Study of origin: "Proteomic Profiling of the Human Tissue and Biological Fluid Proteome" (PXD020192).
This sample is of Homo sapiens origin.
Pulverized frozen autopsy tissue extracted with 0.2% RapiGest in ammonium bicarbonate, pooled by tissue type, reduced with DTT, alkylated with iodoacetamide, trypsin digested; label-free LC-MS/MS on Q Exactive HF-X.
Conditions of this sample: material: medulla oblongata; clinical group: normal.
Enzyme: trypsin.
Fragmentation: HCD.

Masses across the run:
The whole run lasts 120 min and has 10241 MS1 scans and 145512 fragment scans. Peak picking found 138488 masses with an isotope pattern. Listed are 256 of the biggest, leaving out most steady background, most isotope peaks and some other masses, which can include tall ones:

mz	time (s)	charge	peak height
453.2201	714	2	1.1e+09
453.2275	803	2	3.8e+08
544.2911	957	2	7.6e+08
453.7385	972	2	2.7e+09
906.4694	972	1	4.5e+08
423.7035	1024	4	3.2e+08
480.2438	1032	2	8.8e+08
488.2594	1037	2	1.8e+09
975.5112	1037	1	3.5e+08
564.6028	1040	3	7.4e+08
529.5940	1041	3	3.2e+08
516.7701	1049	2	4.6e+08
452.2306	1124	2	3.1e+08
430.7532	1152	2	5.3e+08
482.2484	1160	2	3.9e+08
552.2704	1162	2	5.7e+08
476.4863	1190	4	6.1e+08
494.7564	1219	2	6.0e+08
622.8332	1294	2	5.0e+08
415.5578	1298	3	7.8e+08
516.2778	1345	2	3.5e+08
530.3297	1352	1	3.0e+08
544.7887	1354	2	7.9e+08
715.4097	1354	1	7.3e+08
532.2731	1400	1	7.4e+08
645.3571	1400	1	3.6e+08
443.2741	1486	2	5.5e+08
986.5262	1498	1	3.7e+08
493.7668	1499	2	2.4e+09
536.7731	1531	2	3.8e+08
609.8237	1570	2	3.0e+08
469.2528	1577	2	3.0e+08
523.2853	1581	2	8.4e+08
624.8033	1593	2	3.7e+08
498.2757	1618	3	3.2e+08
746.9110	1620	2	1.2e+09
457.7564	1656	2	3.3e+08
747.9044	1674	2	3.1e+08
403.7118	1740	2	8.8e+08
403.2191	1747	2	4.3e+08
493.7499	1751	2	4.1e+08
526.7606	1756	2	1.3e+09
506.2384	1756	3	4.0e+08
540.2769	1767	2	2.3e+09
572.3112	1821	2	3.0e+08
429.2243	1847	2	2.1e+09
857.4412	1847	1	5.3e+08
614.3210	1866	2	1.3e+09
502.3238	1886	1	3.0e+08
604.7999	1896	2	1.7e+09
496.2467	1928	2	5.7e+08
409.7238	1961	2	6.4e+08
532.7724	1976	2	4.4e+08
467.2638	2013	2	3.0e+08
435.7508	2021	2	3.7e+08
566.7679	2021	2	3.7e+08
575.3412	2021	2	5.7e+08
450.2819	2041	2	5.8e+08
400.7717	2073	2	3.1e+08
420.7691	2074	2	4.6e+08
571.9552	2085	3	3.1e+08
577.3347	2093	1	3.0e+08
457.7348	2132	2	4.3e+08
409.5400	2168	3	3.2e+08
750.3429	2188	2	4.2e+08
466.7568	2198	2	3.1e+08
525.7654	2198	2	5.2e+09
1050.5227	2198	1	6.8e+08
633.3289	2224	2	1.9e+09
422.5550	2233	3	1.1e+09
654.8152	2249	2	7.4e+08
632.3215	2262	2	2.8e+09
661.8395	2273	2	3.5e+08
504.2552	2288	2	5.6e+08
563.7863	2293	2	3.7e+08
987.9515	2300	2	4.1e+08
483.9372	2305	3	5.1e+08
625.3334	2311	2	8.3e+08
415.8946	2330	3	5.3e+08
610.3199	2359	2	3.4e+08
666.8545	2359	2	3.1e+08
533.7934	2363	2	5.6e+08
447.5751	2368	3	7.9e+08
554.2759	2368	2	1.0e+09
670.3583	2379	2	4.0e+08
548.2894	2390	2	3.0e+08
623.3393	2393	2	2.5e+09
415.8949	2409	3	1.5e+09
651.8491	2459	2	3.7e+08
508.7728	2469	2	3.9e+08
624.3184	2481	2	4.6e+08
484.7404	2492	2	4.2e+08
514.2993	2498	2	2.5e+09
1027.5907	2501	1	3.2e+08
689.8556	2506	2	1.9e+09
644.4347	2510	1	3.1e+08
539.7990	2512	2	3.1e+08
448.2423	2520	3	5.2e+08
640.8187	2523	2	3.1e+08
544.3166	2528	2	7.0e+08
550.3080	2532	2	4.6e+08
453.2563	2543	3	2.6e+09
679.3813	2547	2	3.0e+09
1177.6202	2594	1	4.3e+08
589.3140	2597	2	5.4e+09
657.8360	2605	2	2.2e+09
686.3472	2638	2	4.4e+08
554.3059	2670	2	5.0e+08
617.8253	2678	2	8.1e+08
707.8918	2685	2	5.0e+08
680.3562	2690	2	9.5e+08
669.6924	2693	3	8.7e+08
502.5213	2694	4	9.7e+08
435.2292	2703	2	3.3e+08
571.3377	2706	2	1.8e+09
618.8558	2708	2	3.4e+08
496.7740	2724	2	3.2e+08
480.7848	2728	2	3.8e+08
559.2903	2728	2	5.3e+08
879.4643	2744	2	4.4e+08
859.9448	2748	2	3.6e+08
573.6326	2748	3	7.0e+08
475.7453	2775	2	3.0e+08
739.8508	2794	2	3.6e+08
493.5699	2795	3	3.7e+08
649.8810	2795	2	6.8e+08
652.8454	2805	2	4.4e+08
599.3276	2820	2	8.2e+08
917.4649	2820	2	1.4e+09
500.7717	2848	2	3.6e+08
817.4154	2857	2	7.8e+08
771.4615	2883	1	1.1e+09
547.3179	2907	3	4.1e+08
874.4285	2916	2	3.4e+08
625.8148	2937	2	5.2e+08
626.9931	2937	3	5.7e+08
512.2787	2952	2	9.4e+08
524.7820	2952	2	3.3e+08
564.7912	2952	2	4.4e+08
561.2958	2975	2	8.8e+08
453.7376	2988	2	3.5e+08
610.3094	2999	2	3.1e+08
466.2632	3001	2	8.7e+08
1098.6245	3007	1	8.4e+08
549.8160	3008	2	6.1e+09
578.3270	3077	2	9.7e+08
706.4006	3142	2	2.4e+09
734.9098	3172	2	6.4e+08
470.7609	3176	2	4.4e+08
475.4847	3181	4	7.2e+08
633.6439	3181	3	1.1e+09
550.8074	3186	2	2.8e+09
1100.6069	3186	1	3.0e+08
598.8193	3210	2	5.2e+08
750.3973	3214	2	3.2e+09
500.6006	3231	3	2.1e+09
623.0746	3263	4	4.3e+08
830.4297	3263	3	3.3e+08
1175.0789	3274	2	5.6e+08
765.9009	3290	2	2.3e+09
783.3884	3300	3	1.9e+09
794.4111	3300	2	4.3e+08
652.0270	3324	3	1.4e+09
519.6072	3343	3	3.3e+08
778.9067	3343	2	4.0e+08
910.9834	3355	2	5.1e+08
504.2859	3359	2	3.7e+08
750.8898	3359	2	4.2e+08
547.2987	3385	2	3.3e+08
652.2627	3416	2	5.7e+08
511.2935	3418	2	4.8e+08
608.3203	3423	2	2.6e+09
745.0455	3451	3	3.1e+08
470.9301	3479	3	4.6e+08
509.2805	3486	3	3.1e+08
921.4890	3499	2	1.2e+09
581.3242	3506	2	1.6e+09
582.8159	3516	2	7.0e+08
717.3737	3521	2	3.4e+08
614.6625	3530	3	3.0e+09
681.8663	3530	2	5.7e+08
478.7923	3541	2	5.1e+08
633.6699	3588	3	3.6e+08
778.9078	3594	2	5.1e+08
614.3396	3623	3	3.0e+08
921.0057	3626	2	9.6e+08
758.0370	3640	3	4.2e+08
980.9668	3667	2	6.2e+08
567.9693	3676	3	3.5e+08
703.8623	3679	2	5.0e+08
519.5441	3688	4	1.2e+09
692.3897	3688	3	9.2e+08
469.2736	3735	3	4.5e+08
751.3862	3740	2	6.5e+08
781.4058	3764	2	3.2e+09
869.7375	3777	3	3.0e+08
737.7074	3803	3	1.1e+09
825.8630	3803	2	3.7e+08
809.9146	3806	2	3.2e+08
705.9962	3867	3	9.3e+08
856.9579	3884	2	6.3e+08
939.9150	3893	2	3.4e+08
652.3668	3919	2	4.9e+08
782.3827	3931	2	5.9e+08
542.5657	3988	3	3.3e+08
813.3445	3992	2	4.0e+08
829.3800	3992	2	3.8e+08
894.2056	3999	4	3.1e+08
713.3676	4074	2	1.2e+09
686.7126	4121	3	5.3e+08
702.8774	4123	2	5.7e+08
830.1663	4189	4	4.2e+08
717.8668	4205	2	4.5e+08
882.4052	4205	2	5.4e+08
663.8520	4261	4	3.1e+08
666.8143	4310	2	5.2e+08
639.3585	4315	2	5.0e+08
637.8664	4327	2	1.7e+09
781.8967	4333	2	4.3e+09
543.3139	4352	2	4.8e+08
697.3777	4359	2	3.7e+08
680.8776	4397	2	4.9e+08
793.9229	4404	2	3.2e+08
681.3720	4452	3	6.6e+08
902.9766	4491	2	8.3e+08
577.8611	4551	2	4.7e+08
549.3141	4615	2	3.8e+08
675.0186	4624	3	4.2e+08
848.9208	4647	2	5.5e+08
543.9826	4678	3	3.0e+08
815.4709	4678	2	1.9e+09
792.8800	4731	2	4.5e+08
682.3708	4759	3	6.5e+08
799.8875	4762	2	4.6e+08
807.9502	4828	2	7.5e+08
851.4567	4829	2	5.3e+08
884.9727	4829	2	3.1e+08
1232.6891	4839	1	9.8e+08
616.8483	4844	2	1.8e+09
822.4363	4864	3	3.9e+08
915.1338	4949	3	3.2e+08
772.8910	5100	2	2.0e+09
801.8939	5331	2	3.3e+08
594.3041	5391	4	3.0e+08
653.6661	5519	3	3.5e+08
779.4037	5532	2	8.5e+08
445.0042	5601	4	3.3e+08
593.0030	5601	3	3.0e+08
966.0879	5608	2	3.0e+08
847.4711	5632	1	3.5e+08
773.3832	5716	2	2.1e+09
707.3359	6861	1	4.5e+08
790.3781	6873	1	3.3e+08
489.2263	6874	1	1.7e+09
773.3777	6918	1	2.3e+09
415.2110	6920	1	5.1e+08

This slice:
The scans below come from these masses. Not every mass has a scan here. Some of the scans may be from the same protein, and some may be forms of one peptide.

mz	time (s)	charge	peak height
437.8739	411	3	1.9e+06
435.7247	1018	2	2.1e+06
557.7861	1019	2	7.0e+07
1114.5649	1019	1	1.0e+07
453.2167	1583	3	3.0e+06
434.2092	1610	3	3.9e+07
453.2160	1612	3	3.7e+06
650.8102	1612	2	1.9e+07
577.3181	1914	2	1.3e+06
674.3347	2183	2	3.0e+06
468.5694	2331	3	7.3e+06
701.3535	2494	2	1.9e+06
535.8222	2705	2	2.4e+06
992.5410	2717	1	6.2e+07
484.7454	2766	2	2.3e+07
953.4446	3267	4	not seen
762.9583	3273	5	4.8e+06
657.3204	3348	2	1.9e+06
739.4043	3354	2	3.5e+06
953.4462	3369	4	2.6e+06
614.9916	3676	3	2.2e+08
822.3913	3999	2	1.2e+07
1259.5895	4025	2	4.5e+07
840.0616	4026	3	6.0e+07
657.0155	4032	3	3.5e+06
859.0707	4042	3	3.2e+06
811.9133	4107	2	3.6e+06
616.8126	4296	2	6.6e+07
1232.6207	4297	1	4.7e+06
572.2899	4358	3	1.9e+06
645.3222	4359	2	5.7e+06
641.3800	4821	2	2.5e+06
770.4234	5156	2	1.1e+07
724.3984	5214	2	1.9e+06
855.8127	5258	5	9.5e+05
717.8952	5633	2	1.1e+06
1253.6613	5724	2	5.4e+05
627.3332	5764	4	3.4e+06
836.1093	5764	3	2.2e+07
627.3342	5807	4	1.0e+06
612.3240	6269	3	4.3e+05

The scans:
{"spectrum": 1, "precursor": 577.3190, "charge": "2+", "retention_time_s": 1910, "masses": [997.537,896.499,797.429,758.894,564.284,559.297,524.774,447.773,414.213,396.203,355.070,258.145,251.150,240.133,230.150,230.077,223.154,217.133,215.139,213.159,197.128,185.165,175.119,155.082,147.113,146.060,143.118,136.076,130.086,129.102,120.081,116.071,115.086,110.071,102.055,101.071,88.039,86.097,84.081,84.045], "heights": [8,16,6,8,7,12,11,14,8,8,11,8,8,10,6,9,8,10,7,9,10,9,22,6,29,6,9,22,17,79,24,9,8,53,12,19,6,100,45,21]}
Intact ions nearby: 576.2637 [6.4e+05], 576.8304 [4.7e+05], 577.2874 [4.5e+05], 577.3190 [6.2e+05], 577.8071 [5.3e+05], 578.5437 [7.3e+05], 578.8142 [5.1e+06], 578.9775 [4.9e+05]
Marked peaks: 84.045 = immonium E-H2O | 86.097 = immonium L/I | 102.055 = immonium E | 110.071 = immonium H | 129.102 = a1 | 175.119 = y1 | 223.154 = IH-CO internal | 230.150 = a2 | 240.133 = b2-H2O | 251.150 = IH internal | 258.145 = b2 | 797.429 = y7 | 896.499 = y8 | 997.537 = y9
Assignment: (cam)-VTVEIHGVSR [0.35]; else anything else [0.65]

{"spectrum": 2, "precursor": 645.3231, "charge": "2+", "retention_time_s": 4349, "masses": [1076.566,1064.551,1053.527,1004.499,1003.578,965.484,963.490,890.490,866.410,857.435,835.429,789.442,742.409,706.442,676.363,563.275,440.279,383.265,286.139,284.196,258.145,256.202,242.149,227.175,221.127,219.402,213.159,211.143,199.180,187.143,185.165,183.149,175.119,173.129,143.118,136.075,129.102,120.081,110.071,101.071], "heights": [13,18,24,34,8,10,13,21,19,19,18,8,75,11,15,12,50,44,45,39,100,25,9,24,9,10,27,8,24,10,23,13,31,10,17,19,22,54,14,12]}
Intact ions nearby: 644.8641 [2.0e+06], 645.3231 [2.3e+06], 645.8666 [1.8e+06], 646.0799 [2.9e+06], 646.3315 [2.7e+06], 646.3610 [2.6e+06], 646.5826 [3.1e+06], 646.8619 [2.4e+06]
Marked peaks: 120.081 = immonium F | 175.119 = y1 | 258.145 = a2 | 286.139 = b2 | 742.409 = y6 | 857.435 = y7 | 1004.499 = y8
Assignment: (cam)-DLFDPIIEDR [0.30]; else anything else [0.70]

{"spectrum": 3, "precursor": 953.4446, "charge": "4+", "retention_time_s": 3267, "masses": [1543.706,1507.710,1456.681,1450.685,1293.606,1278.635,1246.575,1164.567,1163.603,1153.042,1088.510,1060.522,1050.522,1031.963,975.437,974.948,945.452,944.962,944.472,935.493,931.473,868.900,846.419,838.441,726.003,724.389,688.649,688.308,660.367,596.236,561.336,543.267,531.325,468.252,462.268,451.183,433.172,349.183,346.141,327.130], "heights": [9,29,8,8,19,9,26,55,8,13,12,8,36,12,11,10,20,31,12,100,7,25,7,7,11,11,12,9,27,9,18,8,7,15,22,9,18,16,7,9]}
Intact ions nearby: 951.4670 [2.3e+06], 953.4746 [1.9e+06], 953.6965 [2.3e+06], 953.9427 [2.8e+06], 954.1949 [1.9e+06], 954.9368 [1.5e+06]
Marked peaks: 327.130 = NPD internal | 349.183 = y3 | 462.268 = y4 | 468.252 = y8 2+ | 543.267 = b5 | 561.336 = y5 | 688.308 = b18 3+ | 688.649 = b18 3+ iso1 | 724.389 = y6 | 726.003 = b19 3+ | 838.441 = y7 | 868.900 = b15 2+ | 935.493 = y8 | 974.948 = b17 2+ | 1031.963 = b18 2+ | 1050.522 = y9 | 1088.510 = b19 2+ | 1163.603 = y10 | 1278.635 = y11 | 1293.606 = b11 | 1450.685 = y13 | 1507.710 = y14
Assignment: HGGYKPSDEH(cam)KTDLNPDNLQGGDDLDPNYVLSSR [0.35]; else HGGYKPSDEHK(cam)TDLNPDNLQGGDDLDPNYVLSSR [0.10]; else HGGYKPSD(cam)EHKTDLNPDNLQGGDDLDPNYVLSSR [0.05]; else HGGYKPSDE(cam)HKTDLNPDNLQGGDDLDPNYVLSSR [0.05]; else anything else [0.45]
The peaks do not settle the modification site.

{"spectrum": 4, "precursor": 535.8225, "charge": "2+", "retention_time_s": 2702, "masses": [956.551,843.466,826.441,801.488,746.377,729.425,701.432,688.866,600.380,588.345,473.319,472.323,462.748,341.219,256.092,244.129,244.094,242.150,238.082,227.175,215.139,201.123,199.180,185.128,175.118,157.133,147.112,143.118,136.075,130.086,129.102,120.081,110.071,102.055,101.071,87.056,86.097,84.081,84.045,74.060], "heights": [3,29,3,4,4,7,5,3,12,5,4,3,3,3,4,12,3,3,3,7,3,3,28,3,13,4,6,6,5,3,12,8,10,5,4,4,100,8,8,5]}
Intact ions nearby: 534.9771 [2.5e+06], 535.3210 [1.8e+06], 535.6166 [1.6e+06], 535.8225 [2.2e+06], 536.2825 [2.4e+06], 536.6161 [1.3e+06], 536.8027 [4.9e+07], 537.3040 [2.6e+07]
Marked peaks: 84.045 = immonium E-H2O | 84.081 = immonium K-NH3 | 86.097 = immonium L/I | 87.056 = immonium N | 101.071 = immonium Q | 102.055 = immonium E | 157.133 = LA-CO internal | 175.118 = y1 | 185.128 = LA internal | 242.150 = QL internal | 244.094 = NE internal | 472.323 = y4 | 600.380 = y5 | 729.425 = y6 | 826.441 = y7-NH3 | 843.466 = y7
Assignment: KVNEQLALR [0.95]

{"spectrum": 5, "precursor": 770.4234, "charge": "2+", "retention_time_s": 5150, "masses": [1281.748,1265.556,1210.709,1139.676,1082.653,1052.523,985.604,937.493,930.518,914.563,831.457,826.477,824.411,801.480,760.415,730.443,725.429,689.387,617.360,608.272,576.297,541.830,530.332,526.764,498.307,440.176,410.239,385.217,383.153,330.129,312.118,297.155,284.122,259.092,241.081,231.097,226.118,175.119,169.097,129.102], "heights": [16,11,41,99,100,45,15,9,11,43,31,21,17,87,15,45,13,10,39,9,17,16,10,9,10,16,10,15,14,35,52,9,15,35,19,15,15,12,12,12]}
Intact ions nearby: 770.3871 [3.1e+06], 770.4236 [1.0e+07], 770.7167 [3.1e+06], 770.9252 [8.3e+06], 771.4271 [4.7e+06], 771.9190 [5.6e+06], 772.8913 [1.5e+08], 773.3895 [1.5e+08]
Marked peaks: 169.097 = PA internal | 175.119 = y1 | 226.118 = AGP internal | 231.097 = a2 | 241.081 = b2-H2O | 259.092 = b2 | 297.155 = AAGP internal | 312.118 = b3-H2O | 330.129 = b3 | 383.153 = b4-H2O | 440.176 = b5-H2O | 530.332 = y4 | 541.830 = y10 2+ | 608.272 = b7-H2O | 617.360 = y5 | 730.443 = y6 | 801.480 = y7 | 914.563 = y8 | 985.604 = y9 | 1082.653 = y10 | 1139.676 = y11 | 1210.709 = y12 | 1281.748 = y13
Assignment: EEAAGPALALSLIER [0.99]

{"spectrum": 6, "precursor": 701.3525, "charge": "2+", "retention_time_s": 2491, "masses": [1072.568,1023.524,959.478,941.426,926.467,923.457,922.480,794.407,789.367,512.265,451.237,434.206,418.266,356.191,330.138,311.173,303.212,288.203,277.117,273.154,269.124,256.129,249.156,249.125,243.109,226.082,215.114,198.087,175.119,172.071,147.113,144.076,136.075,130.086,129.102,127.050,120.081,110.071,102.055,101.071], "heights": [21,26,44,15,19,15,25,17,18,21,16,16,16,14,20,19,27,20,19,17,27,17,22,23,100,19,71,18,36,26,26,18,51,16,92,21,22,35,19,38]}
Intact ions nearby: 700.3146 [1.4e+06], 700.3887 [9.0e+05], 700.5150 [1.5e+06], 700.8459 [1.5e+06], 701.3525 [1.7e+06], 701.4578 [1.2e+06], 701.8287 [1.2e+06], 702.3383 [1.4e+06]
Marked peaks: 101.071 = immonium Q | 102.055 = immonium E | 175.119 = y1 | 288.203 = y2 | 330.138 = b3 | 789.367 = y6 | 959.478 = y8 | 1072.568 = y9
Assignment: (cam)-SGQLGIQEEDLR [0.25]; else anything else [0.75]

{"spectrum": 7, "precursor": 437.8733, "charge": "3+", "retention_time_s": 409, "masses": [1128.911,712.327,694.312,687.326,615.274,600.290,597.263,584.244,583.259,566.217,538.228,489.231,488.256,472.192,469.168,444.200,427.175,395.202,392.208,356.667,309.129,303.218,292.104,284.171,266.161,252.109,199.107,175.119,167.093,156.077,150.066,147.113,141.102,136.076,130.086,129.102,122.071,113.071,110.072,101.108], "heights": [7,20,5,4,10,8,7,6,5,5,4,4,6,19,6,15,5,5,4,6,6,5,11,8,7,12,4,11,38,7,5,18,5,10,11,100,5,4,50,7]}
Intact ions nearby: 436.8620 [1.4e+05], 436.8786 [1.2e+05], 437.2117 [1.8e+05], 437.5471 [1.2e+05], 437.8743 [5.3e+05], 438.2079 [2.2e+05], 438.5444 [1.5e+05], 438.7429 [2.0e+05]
Marked peaks: 101.108 = immonium K | 110.072 = immonium H | 129.102 = y1-H2O | 130.086 = y1-NH3 | 136.076 = immonium Y | 147.113 = y1 | 167.093 = a1 | 252.109 = b2 | 266.161 = y2-H2O | 284.171 = y2 | 309.129 = b3 | 356.667 = y6 2+ | 395.202 = y3-H2O | 444.200 = a4 | 469.168 = SDEH internal | 472.192 = b4 | 566.217 = PSDEH internal | 583.259 = b10 2+ | 597.263 = y5-H2O | 600.290 = b5 | 615.274 = y5 | 694.312 = y6-H2O | 712.327 = y6
Assignment: (cam)-HGGYKPSDEHK [0.60]; else H(cam)GGYKPSDEHK [0.10]; else anything else [0.30]
The peaks do not settle the modification site.

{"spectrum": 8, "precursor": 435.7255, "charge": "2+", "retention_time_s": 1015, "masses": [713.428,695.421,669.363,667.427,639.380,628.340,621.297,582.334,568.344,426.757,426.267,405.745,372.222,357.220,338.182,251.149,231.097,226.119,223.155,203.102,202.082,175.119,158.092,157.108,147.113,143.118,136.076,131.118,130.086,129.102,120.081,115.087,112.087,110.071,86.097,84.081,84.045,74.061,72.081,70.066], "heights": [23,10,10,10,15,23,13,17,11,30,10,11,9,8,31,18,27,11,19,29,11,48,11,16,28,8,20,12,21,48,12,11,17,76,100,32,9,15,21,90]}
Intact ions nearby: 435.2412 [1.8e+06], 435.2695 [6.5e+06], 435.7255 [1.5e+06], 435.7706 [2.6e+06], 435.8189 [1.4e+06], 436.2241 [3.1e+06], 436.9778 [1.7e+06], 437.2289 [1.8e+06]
Marked peaks: 84.081 = immonium K-NH3 | 86.097 = immonium L/I | 110.071 = immonium H | 129.102 = y1-H2O | 130.086 = y1-NH3 | 147.113 = y1 | 202.082 = b2 | 582.334 = y5 | 669.363 = y6
Assignment: SNSHNALK [0.55]; else anything else [0.45]

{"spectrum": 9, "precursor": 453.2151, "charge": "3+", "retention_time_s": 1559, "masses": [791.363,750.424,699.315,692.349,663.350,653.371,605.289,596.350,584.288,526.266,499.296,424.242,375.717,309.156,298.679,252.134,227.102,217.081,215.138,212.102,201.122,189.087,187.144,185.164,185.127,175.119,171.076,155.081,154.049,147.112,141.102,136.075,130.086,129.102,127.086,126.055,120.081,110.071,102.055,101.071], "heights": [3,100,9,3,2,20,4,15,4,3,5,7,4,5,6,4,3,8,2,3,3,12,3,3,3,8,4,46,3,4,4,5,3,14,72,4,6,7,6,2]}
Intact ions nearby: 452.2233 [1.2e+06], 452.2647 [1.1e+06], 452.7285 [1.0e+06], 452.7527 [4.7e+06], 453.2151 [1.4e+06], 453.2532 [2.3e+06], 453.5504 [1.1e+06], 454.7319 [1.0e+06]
Marked peaks: 101.071 = immonium Q | 102.055 = immonium E | 110.071 = immonium H | 175.119 = y1 | 189.087 = a2 | 217.081 = b2 | 584.288 = y4 | 699.315 = y5
Assignment: SELDTIDSQH(cam)R [0.40]; else anything else [0.60]

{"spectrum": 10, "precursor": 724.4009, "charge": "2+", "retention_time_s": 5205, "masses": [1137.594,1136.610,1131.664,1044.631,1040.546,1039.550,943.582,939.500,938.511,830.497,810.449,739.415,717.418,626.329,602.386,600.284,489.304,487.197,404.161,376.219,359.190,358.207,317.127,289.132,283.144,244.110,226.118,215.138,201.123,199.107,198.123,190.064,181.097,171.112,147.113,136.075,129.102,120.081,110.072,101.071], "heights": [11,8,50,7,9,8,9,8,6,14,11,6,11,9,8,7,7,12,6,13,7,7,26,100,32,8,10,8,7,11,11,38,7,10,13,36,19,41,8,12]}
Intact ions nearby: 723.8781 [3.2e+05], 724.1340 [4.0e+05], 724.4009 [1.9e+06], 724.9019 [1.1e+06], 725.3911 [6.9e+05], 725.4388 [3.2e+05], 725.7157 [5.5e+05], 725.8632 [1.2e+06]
Marked peaks: 101.071 = immonium Q | 129.102 = y1-H2O | 147.113 = y1 | 190.064 = a1 | 215.138 = TL internal | 289.132 = a2 | 317.127 = b2 | 358.207 = y3-H2O | 359.190 = y3-NH3 | 376.219 = y3 | 404.161 = b3 | 487.197 = b4-H2O | 489.304 = y4 | 600.284 = b5-H2O | 602.386 = y5 | 717.418 = y6 | 830.497 = y7 | 943.582 = y8 | 1044.631 = y9 | 1131.664 = y10
Assignment: (cam)-C(cam)VSTLLDLIQTK [0.35]; else anything else [0.65]

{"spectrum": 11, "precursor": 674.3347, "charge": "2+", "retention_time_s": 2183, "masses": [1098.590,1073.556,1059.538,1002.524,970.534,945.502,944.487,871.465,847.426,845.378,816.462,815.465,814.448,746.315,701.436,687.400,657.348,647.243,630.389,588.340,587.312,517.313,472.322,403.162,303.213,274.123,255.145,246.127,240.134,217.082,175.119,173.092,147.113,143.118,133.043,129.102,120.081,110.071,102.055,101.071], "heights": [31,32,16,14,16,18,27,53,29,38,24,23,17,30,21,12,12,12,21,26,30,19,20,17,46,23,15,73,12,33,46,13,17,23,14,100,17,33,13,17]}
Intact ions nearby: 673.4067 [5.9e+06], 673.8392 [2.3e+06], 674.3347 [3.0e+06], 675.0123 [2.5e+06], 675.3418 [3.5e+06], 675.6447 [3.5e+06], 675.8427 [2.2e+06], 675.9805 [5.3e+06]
Marked peaks: 102.055 = immonium E | 133.043 = a1 | 175.119 = y1 | 246.127 = a2 | 274.123 = b2 | 303.213 = y2 | 403.162 = b3 | 588.340 = y5 | 647.243 = b5 | 701.436 = y6 | 816.462 = y7 | 945.502 = y8
Assignment: C(cam)LEEN(deam)LGIDKR [0.98]

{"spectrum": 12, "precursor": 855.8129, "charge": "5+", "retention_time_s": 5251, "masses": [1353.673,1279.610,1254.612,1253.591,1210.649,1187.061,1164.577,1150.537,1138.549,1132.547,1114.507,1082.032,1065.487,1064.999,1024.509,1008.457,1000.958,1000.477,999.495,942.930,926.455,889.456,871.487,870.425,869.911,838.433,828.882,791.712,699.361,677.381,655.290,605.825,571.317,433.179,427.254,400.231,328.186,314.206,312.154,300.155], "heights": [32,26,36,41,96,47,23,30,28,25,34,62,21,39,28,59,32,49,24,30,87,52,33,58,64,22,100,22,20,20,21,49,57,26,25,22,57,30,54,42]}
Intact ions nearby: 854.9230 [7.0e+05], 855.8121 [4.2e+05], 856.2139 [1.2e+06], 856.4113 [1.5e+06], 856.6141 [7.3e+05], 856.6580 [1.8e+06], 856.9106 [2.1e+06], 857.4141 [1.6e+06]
Marked peaks: 300.155 = ADL internal | 312.154 = PVD internal | 328.186 = VDL internal | 655.290 = PVDLDD internal | 677.381 = y5 | 828.882 = y14 2+ | 869.911 = b16 2+ | 870.425 = b9 | 889.456 = y7 | 926.455 = b17 2+ | 942.930 = y16 2+ | 1024.509 = b19 2+ | 1082.032 = b20 2+ | 1114.507 = y19 2+ | 1187.061 = b22-H2O 2+ | 1253.591 = b23 2+ | 1254.612 = y10 | 1353.673 = b25 2+
Assignment: TGEKPNGSVEPERELDLPVDLDDISEADLDHPDLFQNR [0.90]

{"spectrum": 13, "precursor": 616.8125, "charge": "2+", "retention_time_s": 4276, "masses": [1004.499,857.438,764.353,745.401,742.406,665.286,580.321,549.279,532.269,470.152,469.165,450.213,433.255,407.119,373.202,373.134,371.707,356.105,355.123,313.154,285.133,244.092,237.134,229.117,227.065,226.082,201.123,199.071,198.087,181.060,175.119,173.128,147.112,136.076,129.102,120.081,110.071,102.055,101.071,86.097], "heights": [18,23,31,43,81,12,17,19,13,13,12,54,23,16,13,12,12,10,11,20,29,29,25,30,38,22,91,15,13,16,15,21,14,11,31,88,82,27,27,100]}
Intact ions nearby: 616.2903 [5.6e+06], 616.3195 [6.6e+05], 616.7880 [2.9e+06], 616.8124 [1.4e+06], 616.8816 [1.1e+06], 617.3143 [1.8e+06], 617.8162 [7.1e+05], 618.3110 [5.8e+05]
Marked peaks: 86.097 = immonium L/I | 102.055 = immonium E | 120.081 = immonium F | 175.119 = y1 | 201.123 = a2 | 229.117 = b2 | 371.707 = y6 2+ | 532.269 = y4 | 742.406 = y6 | 857.438 = y7 | 1004.499 = y8
Assignment: DLFDPIIEDR [0.99]

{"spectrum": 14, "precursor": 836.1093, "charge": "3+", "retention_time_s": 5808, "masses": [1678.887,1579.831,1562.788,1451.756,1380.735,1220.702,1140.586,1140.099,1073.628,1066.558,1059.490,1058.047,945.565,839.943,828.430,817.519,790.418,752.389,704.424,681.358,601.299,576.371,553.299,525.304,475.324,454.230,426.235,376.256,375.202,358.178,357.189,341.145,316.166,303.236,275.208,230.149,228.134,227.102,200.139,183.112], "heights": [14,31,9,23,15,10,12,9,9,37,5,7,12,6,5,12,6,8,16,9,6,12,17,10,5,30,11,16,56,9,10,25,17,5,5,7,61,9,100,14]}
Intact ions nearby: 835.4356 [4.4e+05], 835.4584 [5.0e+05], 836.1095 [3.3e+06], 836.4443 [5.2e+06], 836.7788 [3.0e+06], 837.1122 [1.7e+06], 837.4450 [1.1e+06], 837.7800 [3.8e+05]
Marked peaks: 200.139 = a2 | 227.102 = PE internal | 228.134 = b2 | 230.149 = TK internal | 275.208 = y2 | 341.145 = PEN internal | 357.189 = b3-H2O | 358.178 = b3-NH3 | 375.202 = b3 | 376.256 = y3 | 454.230 = PENL internal | 475.324 = y4 | 553.299 = PENLV internal | 576.371 = y5 | 601.299 = b5 | 681.358 = PENLVQ internal | 704.424 = y6 | 790.418 = y13 2+ | 817.519 = y7 | 828.430 = b7 | 839.943 = y14 2+ | 945.565 = y8 | 1058.047 = y18-NH3 2+ | 1066.558 = y18 2+ | 1073.628 = y9 | 1140.099 = y19 2+ | 1220.702 = y10 | 1380.735 = y11 | 1451.756 = y12 | 1562.788 = y13-NH3 | 1579.831 = y13 | 1678.887 = y14
Assignment: NLFPENLVQAC(cam)FQQIQTVTKK [0.99]

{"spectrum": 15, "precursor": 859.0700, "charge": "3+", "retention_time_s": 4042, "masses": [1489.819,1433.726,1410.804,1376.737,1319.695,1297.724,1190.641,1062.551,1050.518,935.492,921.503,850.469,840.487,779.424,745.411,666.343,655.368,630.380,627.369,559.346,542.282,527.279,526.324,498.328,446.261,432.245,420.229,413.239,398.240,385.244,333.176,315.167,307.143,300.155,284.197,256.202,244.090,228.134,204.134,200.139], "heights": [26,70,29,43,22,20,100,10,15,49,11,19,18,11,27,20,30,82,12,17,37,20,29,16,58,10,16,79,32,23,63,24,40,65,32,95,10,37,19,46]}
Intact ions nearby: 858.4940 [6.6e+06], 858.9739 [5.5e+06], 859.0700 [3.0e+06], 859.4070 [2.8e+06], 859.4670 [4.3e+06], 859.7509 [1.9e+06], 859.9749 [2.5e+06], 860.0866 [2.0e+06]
Marked peaks: -
Assignment: unidentified

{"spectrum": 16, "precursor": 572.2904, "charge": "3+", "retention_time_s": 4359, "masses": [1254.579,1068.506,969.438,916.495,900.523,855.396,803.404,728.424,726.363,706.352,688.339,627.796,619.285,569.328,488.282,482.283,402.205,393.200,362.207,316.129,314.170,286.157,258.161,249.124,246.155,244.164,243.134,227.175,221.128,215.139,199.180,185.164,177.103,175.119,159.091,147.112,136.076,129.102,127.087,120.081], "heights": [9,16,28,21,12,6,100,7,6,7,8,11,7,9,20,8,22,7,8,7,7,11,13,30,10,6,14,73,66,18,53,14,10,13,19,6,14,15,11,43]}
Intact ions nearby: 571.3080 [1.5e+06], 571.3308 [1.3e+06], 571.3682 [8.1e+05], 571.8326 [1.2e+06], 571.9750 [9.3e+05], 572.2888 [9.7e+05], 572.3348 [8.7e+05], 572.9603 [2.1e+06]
Marked peaks: 120.081 = immonium F | 159.091 = immonium W | 175.119 = y1 | 221.128 = a2 | 249.124 = b2 | 362.207 = b3 | 482.283 = y3 | 619.285 = y9-NH3 2+ | 627.796 = y9 2+ | 855.396 = y6 | 969.438 = y7 | 1068.506 = y8 | 1254.579 = y9
Assignment: TFLVWVNEEDH(cam)LR [0.70]; else anything else [0.30]

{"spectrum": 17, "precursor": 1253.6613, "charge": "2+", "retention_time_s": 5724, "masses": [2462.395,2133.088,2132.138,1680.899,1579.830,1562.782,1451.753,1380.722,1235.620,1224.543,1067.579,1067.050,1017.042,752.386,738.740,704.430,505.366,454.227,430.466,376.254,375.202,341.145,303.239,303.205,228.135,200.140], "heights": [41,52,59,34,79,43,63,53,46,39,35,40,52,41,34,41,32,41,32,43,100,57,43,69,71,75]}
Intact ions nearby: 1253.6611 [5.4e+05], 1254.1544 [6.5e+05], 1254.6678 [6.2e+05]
The same neutral mass as scan 14, at another charge. Recurring here: scan 14's b2, b3, y3, y6, y11, y12 and y13.
Marked peaks: 200.140 = a2 | 228.135 = b2 | 341.145 = PEN internal | 375.202 = b3 | 376.254 = y3 | 454.227 = PENL internal | 704.430 = y6 | 1380.722 = y11 | 1451.753 = y12 | 1562.782 = y13-NH3 | 1579.830 = y13 | 2132.138 = y18
Assignment: NLFPENLVQAC(cam)FQQIQTVTKK [0.90]

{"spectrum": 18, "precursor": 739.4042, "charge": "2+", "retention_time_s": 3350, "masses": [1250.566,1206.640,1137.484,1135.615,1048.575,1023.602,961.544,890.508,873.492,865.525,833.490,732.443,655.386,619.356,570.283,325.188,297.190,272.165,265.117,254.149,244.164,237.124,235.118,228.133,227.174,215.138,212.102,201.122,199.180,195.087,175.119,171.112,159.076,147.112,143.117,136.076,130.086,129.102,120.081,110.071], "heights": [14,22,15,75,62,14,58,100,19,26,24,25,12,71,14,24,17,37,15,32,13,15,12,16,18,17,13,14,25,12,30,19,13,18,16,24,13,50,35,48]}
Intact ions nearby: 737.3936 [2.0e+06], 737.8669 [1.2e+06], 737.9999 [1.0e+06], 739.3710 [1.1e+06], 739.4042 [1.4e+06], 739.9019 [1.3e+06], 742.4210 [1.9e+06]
Marked peaks: 120.081 = immonium F | 143.117 = a2 | 159.076 = GT internal | 171.112 = b2 | 175.119 = y1 | 201.122 = VT internal | 215.138 = TL internal | 244.164 = a3 | 254.149 = b3-H2O | 272.165 = b3 | 325.188 = b4-H2O | 570.283 = b7-H2O | 619.356 = y5 | 732.443 = y6 | 833.490 = y7 | 873.492 = y8-NH3 | 890.508 = y8 | 961.544 = y9 | 1048.575 = y10 | 1135.615 = y11 | 1206.640 = y12
Assignment: LGTASSAGTLPVTFR [0.99]

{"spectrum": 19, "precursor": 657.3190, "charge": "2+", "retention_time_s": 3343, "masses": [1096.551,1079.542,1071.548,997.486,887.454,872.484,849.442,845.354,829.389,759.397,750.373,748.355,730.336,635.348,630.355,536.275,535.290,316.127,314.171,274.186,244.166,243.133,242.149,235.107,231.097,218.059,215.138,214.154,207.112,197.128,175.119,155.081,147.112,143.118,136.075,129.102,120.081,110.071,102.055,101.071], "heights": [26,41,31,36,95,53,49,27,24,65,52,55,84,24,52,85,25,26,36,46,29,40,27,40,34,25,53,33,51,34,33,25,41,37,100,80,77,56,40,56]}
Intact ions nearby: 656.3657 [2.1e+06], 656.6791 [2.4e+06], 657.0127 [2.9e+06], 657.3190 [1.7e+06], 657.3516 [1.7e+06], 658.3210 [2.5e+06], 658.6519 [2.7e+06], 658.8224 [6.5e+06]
Marked peaks: 102.055 = immonium E | 120.081 = immonium F | 136.075 = immonium Y | 175.119 = y1 | 207.112 = a2 | 235.107 = b2 | 274.186 = y2 | 314.171 = VDV internal | 536.275 = y4 | 635.348 = y5 | 750.373 = y6 | 849.442 = y7
Assignment: YATEVDVDFVR [0.98]

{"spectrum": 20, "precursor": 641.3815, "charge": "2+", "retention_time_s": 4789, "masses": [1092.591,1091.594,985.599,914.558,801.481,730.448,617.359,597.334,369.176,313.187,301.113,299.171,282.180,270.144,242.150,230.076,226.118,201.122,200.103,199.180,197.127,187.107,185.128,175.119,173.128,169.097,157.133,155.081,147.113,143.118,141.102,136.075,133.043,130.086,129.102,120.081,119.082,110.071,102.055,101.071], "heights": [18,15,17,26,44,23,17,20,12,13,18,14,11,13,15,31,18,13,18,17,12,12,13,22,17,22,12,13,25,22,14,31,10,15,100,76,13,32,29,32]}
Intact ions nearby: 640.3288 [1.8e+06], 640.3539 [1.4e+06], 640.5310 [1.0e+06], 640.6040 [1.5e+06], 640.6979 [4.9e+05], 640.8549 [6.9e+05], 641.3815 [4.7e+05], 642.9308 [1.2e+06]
Compared with scan 5, the neutral mass is about 258.08 Da lighter. Recurring here: scan 5's y1, y5, y6, y7, y8 and y9.
Marked peaks: 102.055 = immonium E | 175.119 = y1 | 200.103 = b3 | 617.359 = y5 | 730.448 = y6 | 801.481 = y7 | 914.558 = y8 | 985.599 = y9
Assignment: AAGPALALSLIER [0.99]

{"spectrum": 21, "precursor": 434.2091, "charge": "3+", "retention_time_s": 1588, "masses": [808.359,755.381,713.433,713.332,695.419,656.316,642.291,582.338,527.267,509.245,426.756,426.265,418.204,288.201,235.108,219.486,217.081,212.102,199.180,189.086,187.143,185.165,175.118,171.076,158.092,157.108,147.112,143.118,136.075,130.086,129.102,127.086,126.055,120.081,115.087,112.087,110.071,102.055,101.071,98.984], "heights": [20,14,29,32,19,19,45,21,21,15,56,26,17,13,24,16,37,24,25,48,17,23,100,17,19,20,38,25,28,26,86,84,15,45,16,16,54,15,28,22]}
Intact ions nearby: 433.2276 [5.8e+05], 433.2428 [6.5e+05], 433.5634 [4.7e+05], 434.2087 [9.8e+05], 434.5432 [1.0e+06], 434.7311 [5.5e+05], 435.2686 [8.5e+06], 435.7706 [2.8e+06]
Marked peaks: 101.071 = immonium Q | 102.055 = immonium E | 110.071 = immonium H | 112.087 = immonium R-NH3 | 157.108 = y1-H2O | 158.092 = y1-NH3 | 175.118 = y1 | 189.086 = a2 | 217.081 = b2 | 527.267 = y4 | 642.291 = y5 | 755.381 = y6
Assignment: SELDTIDSQHR [0.99]

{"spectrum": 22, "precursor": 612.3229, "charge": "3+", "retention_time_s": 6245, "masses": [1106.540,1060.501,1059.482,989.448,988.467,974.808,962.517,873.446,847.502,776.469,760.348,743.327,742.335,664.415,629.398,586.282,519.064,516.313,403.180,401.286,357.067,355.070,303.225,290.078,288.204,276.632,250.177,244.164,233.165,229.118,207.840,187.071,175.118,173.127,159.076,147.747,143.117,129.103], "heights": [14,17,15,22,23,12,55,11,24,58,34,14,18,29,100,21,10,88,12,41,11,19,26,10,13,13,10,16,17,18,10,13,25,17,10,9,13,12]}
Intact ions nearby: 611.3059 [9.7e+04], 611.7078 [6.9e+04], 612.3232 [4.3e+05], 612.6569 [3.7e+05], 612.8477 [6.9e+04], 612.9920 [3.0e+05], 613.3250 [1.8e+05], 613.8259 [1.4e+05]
Marked peaks: 159.076 = DA-CO internal | 175.118 = y1 | 187.071 = DA internal | 229.118 = EV internal | 288.204 = y2 | 401.286 = y3 | 403.180 = EVSS internal | 516.313 = y4 | 586.282 = b5 | 629.398 = y5 | 742.335 = b7-H2O | 743.327 = b7-NH3 | 760.348 = b7 | 776.469 = y6 | 847.502 = y7 | 873.446 = b8 | 962.517 = y8 | 988.467 = b9 | 1059.482 = b10
Assignment: KNDEVSSLDAFLDLIR [0.99]

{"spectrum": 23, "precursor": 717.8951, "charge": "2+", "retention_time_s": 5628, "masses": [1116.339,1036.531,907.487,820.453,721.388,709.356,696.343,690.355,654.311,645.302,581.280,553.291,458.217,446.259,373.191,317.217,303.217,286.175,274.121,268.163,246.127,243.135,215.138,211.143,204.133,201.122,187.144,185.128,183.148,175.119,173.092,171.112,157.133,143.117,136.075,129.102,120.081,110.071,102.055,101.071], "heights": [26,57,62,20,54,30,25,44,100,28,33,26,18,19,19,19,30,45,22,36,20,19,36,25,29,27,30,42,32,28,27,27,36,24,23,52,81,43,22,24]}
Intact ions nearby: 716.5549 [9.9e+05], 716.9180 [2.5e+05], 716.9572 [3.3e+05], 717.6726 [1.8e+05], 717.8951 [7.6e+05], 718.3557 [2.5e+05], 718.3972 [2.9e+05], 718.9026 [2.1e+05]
Marked peaks: 101.071 = immonium Q | 102.055 = immonium E | 120.081 = immonium F | 129.102 = y1-H2O | 157.133 = a2 | 185.128 = b2 | 204.133 = y2 | 268.163 = b3-H2O | 286.175 = b3 | 317.217 = y3 | 446.259 = y4 | 721.388 = y6 | 820.453 = y7 | 907.487 = y8 | 1036.531 = y9
Assignment: LATLESVFQELGK [0.99]

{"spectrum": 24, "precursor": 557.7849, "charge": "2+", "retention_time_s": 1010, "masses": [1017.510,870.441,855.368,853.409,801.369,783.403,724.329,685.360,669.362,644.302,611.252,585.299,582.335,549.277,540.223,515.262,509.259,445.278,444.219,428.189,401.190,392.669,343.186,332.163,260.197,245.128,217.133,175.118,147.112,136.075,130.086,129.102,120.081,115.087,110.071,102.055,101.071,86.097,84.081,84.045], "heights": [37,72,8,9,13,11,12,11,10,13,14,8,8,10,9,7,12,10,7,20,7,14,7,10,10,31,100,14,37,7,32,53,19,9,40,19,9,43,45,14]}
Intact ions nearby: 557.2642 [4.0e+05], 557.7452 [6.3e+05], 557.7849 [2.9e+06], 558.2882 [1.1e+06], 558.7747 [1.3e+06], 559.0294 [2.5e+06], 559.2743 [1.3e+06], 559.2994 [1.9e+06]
Marked peaks: 84.081 = immonium K-NH3 | 86.097 = immonium L/I | 110.071 = immonium H | 120.081 = immonium F | 129.102 = y1-H2O | 130.086 = y1-NH3 | 147.112 = y1 | 217.133 = a2 | 245.128 = b2 | 260.197 = y2 | 332.163 = b3 | 392.669 = b7 2+ | 428.189 = b8 2+ | 445.278 = y4 | 509.259 = y9 2+ | 549.277 = precursor-NH3 2+ | 582.335 = y5 | 669.362 = y6 | 783.403 = y7 | 853.409 = y8-NH3 | 855.368 = b8 | 870.441 = y8 | 1017.510 = y9
Assignment: PFSNSHNALK [0.99]

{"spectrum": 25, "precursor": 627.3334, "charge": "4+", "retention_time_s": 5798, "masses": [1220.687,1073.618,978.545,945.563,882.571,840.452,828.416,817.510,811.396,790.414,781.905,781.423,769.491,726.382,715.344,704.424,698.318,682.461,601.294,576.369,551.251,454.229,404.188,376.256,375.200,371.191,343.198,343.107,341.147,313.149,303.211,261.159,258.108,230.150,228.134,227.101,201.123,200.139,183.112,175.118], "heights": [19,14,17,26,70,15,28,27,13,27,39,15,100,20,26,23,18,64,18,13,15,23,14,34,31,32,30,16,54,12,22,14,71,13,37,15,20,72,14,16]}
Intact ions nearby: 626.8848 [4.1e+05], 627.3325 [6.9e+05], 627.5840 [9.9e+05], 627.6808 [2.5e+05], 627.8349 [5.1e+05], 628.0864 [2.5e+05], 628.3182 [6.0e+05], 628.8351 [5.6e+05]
The same neutral mass as scan 14, in a different charge state and at about the same time. Shared peaks include that scan's y3, y5, y6, y7, y8, y9, y10 and y13 2+.
Marked peaks: 183.112 = TV-H2O internal | 200.139 = a2 | 201.123 = TV internal | 227.101 = PE internal | 228.134 = b2 | 230.150 = TK internal | 261.159 = LF internal | 343.198 = IQT internal | 375.200 = b3 | 376.256 = y3 | 404.188 = FQQ internal | 454.229 = PENL internal | 576.369 = y5 | 601.294 = b5 | 698.318 = b6-NH3 | 704.424 = y6 | 715.344 = b6 | 726.382 = y12 2+ | 781.905 = y13-NH3 2+ | 790.414 = y13 2+ | 811.396 = b7-NH3 | 817.510 = y7 | 828.416 = b7 | 945.563 = y8 | 1073.618 = y9 | 1220.687 = y10
Assignment: NLFPENLVQAC(cam)FQQIQTVTKK [0.99]

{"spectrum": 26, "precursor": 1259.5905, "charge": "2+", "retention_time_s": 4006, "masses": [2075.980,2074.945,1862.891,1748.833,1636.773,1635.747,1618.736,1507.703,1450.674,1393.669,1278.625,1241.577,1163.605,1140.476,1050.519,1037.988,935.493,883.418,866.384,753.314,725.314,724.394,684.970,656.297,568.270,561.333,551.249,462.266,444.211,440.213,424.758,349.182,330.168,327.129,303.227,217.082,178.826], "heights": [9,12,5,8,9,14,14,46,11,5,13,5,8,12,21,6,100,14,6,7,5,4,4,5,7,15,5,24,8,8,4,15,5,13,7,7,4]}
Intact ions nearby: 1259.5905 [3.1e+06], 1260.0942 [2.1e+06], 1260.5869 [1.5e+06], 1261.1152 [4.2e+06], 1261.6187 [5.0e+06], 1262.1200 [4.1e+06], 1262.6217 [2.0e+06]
Marked peaks: 217.082 = b2 | 327.129 = NPD internal | 330.168 = b3 | 349.182 = y3 | 440.213 = DLNP internal | 444.211 = b4 | 462.266 = y4 | 561.333 = y5 | 568.270 = PDNLQ internal | 656.297 = b6 | 724.394 = y6 | 753.314 = b7-NH3 | 866.384 = b8-NH3 | 883.418 = b8 | 935.493 = y8 | 1037.988 = y19 2+ | 1050.519 = y9 | 1163.605 = y10 | 1278.625 = y11 | 1393.669 = y12 | 1450.674 = y13 | 1507.703 = y14 | 1618.736 = y15-NH3 | 1635.747 = y15 | 1748.833 = y16 | 1862.891 = y17 | 2074.945 = y19
Assignment: TDLNPDNLQGGDDLDPNYVLSSR [0.99]

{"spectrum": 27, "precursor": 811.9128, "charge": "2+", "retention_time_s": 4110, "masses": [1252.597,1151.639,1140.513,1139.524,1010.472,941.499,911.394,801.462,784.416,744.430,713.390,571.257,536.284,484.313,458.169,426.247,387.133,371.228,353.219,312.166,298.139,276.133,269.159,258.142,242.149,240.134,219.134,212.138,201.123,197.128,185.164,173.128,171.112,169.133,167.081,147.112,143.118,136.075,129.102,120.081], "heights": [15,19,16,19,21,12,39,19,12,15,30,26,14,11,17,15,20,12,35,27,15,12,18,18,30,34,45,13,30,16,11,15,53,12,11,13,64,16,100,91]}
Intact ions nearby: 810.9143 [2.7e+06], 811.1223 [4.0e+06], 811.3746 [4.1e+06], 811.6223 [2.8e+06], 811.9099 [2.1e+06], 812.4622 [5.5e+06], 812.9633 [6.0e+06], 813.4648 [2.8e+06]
Marked peaks: 120.081 = immonium F | 129.102 = y1-H2O | 143.118 = a1 | 147.112 = y1 | 171.112 = b1 | 173.128 = SL-CO internal | 201.123 = SL internal | 240.134 = b2-H2O | 258.142 = b2 | 353.219 = b3-H2O | 371.228 = b3 | 484.313 = b4 | 536.284 = y5 | 911.394 = y9 | 1010.472 = y10 | 1139.524 = y11 | 1252.597 = y12
Assignment: (cam)-LSLLEVGC(cam)GTGANFK [0.80]; else anything else [0.20]

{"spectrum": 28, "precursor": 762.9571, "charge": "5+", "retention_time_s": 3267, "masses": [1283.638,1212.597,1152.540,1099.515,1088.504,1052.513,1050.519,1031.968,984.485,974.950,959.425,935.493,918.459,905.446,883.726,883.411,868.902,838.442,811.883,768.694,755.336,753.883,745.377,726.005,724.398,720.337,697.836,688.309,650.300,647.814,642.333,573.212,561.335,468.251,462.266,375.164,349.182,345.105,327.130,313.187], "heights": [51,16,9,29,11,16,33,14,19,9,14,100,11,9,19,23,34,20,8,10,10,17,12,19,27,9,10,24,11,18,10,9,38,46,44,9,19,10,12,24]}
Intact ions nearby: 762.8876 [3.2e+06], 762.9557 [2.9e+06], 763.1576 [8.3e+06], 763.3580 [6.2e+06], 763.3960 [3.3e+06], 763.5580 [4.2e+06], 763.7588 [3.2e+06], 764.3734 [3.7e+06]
Marked peaks: 313.187 = KPS internal | 327.130 = NPD internal | 345.105 = GGDD internal | 349.182 = y3 | 375.164 = PNY internal | 462.266 = y4 | 468.251 = y8 2+ | 561.335 = y5 | 650.300 = b17 3+ | 688.309 = b18 3+ | 724.398 = y6 | 726.005 = b19 3+ | 755.336 = b13 2+ | 768.694 = b20 3+ | 811.883 = b14 2+ | 838.442 = y7 | 868.902 = b15 2+ | 918.459 = y8-NH3 | 935.493 = y8 | 959.425 = b26 3+ | 974.950 = b17 2+ | 1031.968 = b18 2+ | 1050.519 = y9 | 1088.504 = b19 2+ | 1152.540 = b20 2+
Assignment: HGGYKPSDEH(cam)KTDLNPDNLQGGDDLDPNYVLSSR [0.10]; else H(cam)GGYKPSDEHKTDLNPDNLQGGDDLDPNYVLSSR [0.10]; else (cam)-HGGYKPSDEHKTDLNPDNLQGGDDLDPNYVLSSR [0.10]; else anything else [0.70]
The peaks do not settle the modification site.

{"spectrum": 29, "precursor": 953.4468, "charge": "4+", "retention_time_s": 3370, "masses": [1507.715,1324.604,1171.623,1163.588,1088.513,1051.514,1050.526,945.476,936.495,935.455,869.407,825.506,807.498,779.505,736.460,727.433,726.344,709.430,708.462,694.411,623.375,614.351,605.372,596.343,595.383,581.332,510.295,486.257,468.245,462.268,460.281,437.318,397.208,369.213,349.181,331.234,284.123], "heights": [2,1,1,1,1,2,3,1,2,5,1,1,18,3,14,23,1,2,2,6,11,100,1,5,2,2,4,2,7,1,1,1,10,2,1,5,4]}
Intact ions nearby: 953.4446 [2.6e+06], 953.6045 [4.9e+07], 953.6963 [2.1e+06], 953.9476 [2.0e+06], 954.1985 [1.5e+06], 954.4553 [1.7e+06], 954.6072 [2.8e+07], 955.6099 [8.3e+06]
Marked peaks: 349.181 = y3 | 462.268 = y4 | 468.245 = y8 2+ | 1050.526 = y9 | 1088.513 = b19 2+ | 1163.588 = y10 | 1324.604 = b24 2+ | 1507.715 = y14
Assignment: (cam)-HGGYKPSDEHKTDLNPDNLQGGDDLDPNYVLSSR [0.15]; else H(cam)GGYKPSDEHKTDLNPDNLQGGDDLDPNYVLSSR [0.05]; else HGGYKPSDEH(cam)KTDLNPDNLQGGDDLDPNYVLSSR [0.05]; else anything else [0.75]
The peaks do not settle the modification site.

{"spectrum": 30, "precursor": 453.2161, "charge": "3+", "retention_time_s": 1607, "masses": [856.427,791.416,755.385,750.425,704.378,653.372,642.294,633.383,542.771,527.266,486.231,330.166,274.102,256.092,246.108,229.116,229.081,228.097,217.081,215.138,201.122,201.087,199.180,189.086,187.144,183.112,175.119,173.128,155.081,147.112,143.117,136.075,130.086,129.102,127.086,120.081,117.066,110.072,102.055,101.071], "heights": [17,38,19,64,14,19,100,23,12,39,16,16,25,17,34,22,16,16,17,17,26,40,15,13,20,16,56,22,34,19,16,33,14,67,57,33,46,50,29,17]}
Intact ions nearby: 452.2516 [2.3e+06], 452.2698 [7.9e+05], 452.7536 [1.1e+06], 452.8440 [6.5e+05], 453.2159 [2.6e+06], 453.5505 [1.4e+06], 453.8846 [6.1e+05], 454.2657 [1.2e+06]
Relative to scan 21, this peptide measures about 57.02 Da heavier. Recurring here: scan 21's y1, y4, y5 and y6. Moved by the same mass: scan 21's b2 to 274.102.
Marked peaks: 101.071 = immonium Q | 102.055 = immonium E | 110.072 = immonium H | 117.066 = a1 | 175.119 = y1 | 246.108 = a2 | 256.092 = b2-H2O | 274.102 = b2 | 330.166 = LDT internal | 486.231 = y8 2+ | 527.266 = y4 | 542.771 = y9 2+ | 642.294 = y5 | 755.385 = y6 | 856.427 = y7
Assignment: (cam)-SELDTIDSQHR [0.70]; else anything else [0.30]

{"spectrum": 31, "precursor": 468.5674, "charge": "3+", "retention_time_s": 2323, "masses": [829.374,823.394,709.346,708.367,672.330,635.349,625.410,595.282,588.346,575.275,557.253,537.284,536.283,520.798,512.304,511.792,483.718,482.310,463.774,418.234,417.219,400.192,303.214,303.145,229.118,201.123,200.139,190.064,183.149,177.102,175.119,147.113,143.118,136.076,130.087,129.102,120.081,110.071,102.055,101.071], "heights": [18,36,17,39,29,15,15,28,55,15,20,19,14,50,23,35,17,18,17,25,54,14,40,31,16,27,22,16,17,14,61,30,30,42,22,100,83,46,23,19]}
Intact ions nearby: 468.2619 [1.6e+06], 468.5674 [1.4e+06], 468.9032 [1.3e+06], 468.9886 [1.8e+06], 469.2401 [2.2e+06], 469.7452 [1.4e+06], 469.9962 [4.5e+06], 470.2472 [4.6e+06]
Compared with scan 11, the neutral mass is about 56.03 Da heavier. Recurring here: that scan's y1, y2 and y5.
Marked peaks: 102.055 = immonium E | 175.119 = y1 | 190.064 = a1 | 303.145 = a2 | 303.214 = y2 | 537.284 = y9 2+ | 588.346 = y5
Assignment: (cam)-C(cam)LEENLGIDKR [0.70]; else anything else [0.30]

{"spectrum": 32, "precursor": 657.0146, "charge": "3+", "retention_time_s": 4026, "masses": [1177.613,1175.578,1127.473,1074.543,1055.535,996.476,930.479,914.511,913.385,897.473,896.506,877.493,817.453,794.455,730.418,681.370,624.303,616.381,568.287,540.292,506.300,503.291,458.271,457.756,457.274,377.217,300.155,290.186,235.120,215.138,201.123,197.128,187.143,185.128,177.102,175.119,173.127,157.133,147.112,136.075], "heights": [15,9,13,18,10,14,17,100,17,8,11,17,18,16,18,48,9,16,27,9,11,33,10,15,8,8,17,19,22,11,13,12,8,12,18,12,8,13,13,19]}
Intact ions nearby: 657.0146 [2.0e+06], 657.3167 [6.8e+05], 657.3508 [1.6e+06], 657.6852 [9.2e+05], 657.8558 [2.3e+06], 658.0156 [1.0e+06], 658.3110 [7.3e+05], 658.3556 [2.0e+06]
Marked peaks: 136.075 = immonium Y | 175.119 = y1 | 187.143 = LT-CO internal | 197.128 = LT-H2O internal | 215.138 = LT internal | 235.120 = b2 | 457.756 = y9 2+ | 503.291 = y5 | 540.292 = a5 | 568.287 = b5 | 616.381 = y6 | 681.370 = b6 | 730.418 = y7 | 794.455 = b7 | 817.453 = y8 | 877.493 = b8-H2O | 896.506 = y9-H2O | 897.473 = y9-NH3 | 914.511 = y9 | 1055.535 = b9 | 1074.543 = y10 | 1175.578 = y11
Assignment: PHLGYILTC(cam)PSNLGTGLR [0.99]

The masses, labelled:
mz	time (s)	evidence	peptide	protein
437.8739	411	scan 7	(cam)-HGGYKPSDEHK (uncertain)	CKB, if the peptide is right
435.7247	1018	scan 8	SNSHNALK (uncertain)	CKB, if the peptide is right
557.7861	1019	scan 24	PFSNSHNALK	CKB
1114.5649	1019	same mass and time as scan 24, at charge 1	PFSNSHNALK	CKB
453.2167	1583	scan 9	SELDTIDSQH(cam)R (only a guess)	SLC1A2, if the peptide is right
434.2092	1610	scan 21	SELDTIDSQHR	SLC1A2
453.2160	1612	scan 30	(cam)-SELDTIDSQHR (uncertain)	SLC1A2, if the peptide is right
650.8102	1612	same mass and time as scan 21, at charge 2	SELDTIDSQHR	SLC1A2
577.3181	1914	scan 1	(cam)-VTVEIHGVSR (only a guess)	PLCD1, if the peptide is right
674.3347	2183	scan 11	C(cam)LEEN(deam)LGIDKR	SLC1A2
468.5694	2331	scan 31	(cam)-C(cam)LEENLGIDKR (uncertain)	SLC1A2, if the peptide is right
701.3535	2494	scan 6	(cam)-SGQLGIQEEDLR (only a guess)	SCG2, if the peptide is right
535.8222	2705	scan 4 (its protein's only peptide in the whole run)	KVNEQLALR	CEP290 (rests on one peptide)
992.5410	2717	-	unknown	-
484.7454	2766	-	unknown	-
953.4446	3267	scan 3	HGGYKPSDEH(cam)KTDLNPDNLQGGDDLDPNYVLSSR (only a guess)	CKB, if the peptide is right
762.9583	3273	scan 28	HGGYKPSDEH(cam)KTDLNPDNLQGGDDLDPNYVLSSR (only a guess)	CKB, if the peptide is right
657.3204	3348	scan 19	YATEVDVDFVR	AP2B1 (or a close relative)
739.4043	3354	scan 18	LGTASSAGTLPVTFR	SLC1A2
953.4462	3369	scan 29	(cam)-HGGYKPSDEHKTDLNPDNLQGGDDLDPNYVLSSR (only a guess)	CKB, if the peptide is right
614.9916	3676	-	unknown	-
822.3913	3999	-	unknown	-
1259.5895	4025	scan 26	TDLNPDNLQGGDDLDPNYVLSSR	CKB
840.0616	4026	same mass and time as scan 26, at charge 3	TDLNPDNLQGGDDLDPNYVLSSR	CKB
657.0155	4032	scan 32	PHLGYILTC(cam)PSNLGTGLR	CKB
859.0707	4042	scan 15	unknown	-
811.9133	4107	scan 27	(cam)-LSLLEVGC(cam)GTGANFK (uncertain)	TMT1A, if the peptide is right
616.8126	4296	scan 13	DLFDPIIEDR	CKB
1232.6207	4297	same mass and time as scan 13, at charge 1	DLFDPIIEDR	CKB
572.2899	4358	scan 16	TFLVWVNEEDH(cam)LR (uncertain)	CKB, if the peptide is right
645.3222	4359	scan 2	(cam)-DLFDPIIEDR (only a guess)	CKB, if the peptide is right
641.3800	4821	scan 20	AAGPALALSLIER	PLCD1
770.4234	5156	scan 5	EEAAGPALALSLIER	PLCD1
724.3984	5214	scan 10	(cam)-C(cam)VSTLLDLIQTK (only a guess)	AP2B1 (or a close relative), if the peptide is right
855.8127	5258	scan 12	TGEKPNGSVEPERELDLPVDLDDISEADLDHPDLFQNR	SCG2
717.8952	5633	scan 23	LATLESVFQELGK	SCG2
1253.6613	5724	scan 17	NLFPENLVQAC(cam)FQQIQTVTKK	SLC1A2
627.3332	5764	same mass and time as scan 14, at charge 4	NLFPENLVQAC(cam)FQQIQTVTKK	SLC1A2
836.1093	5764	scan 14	NLFPENLVQAC(cam)FQQIQTVTKK	SLC1A2
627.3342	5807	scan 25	NLFPENLVQAC(cam)FQQIQTVTKK	SLC1A2
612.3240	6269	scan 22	KNDEVSSLDAFLDLIR	SLC1A2

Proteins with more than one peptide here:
- Scans 5 and 20: 2 peptides of 1-phosphatidylinositol 4,5-bisphosphate phosphodiesterase delta-1 (PLCD1, P51178). These scans cover residues 243-257 of its 756 residues. Scan 1 may belong here too.
- Scans 11, 14, 17, 18, 21, 22 and 25: 5 peptides of Excitatory amino acid transporter 2 (SLC1A2, P43004). These scans cover residues 158-194, 359-384 and 499-509 of its 574 residues. Scans 9, 30 and 31 may belong here too.
- Scans 12 and 23: 2 peptides of Secretogranin-2 (SCG2, P13521). These scans cover residues 195-207 and 371-408 of its 617 residues. Scan 6 may belong here too.
- Scans 13, 24, 26 and 32: 4 peptides of Creatine kinase B-type (CKB, P12277). These scans cover residues 2-11, 87-96, 108-130 and 275-292 of its 381 residues. Scans 2, 3, 7, 8, 16, 28 and 29 may belong here too.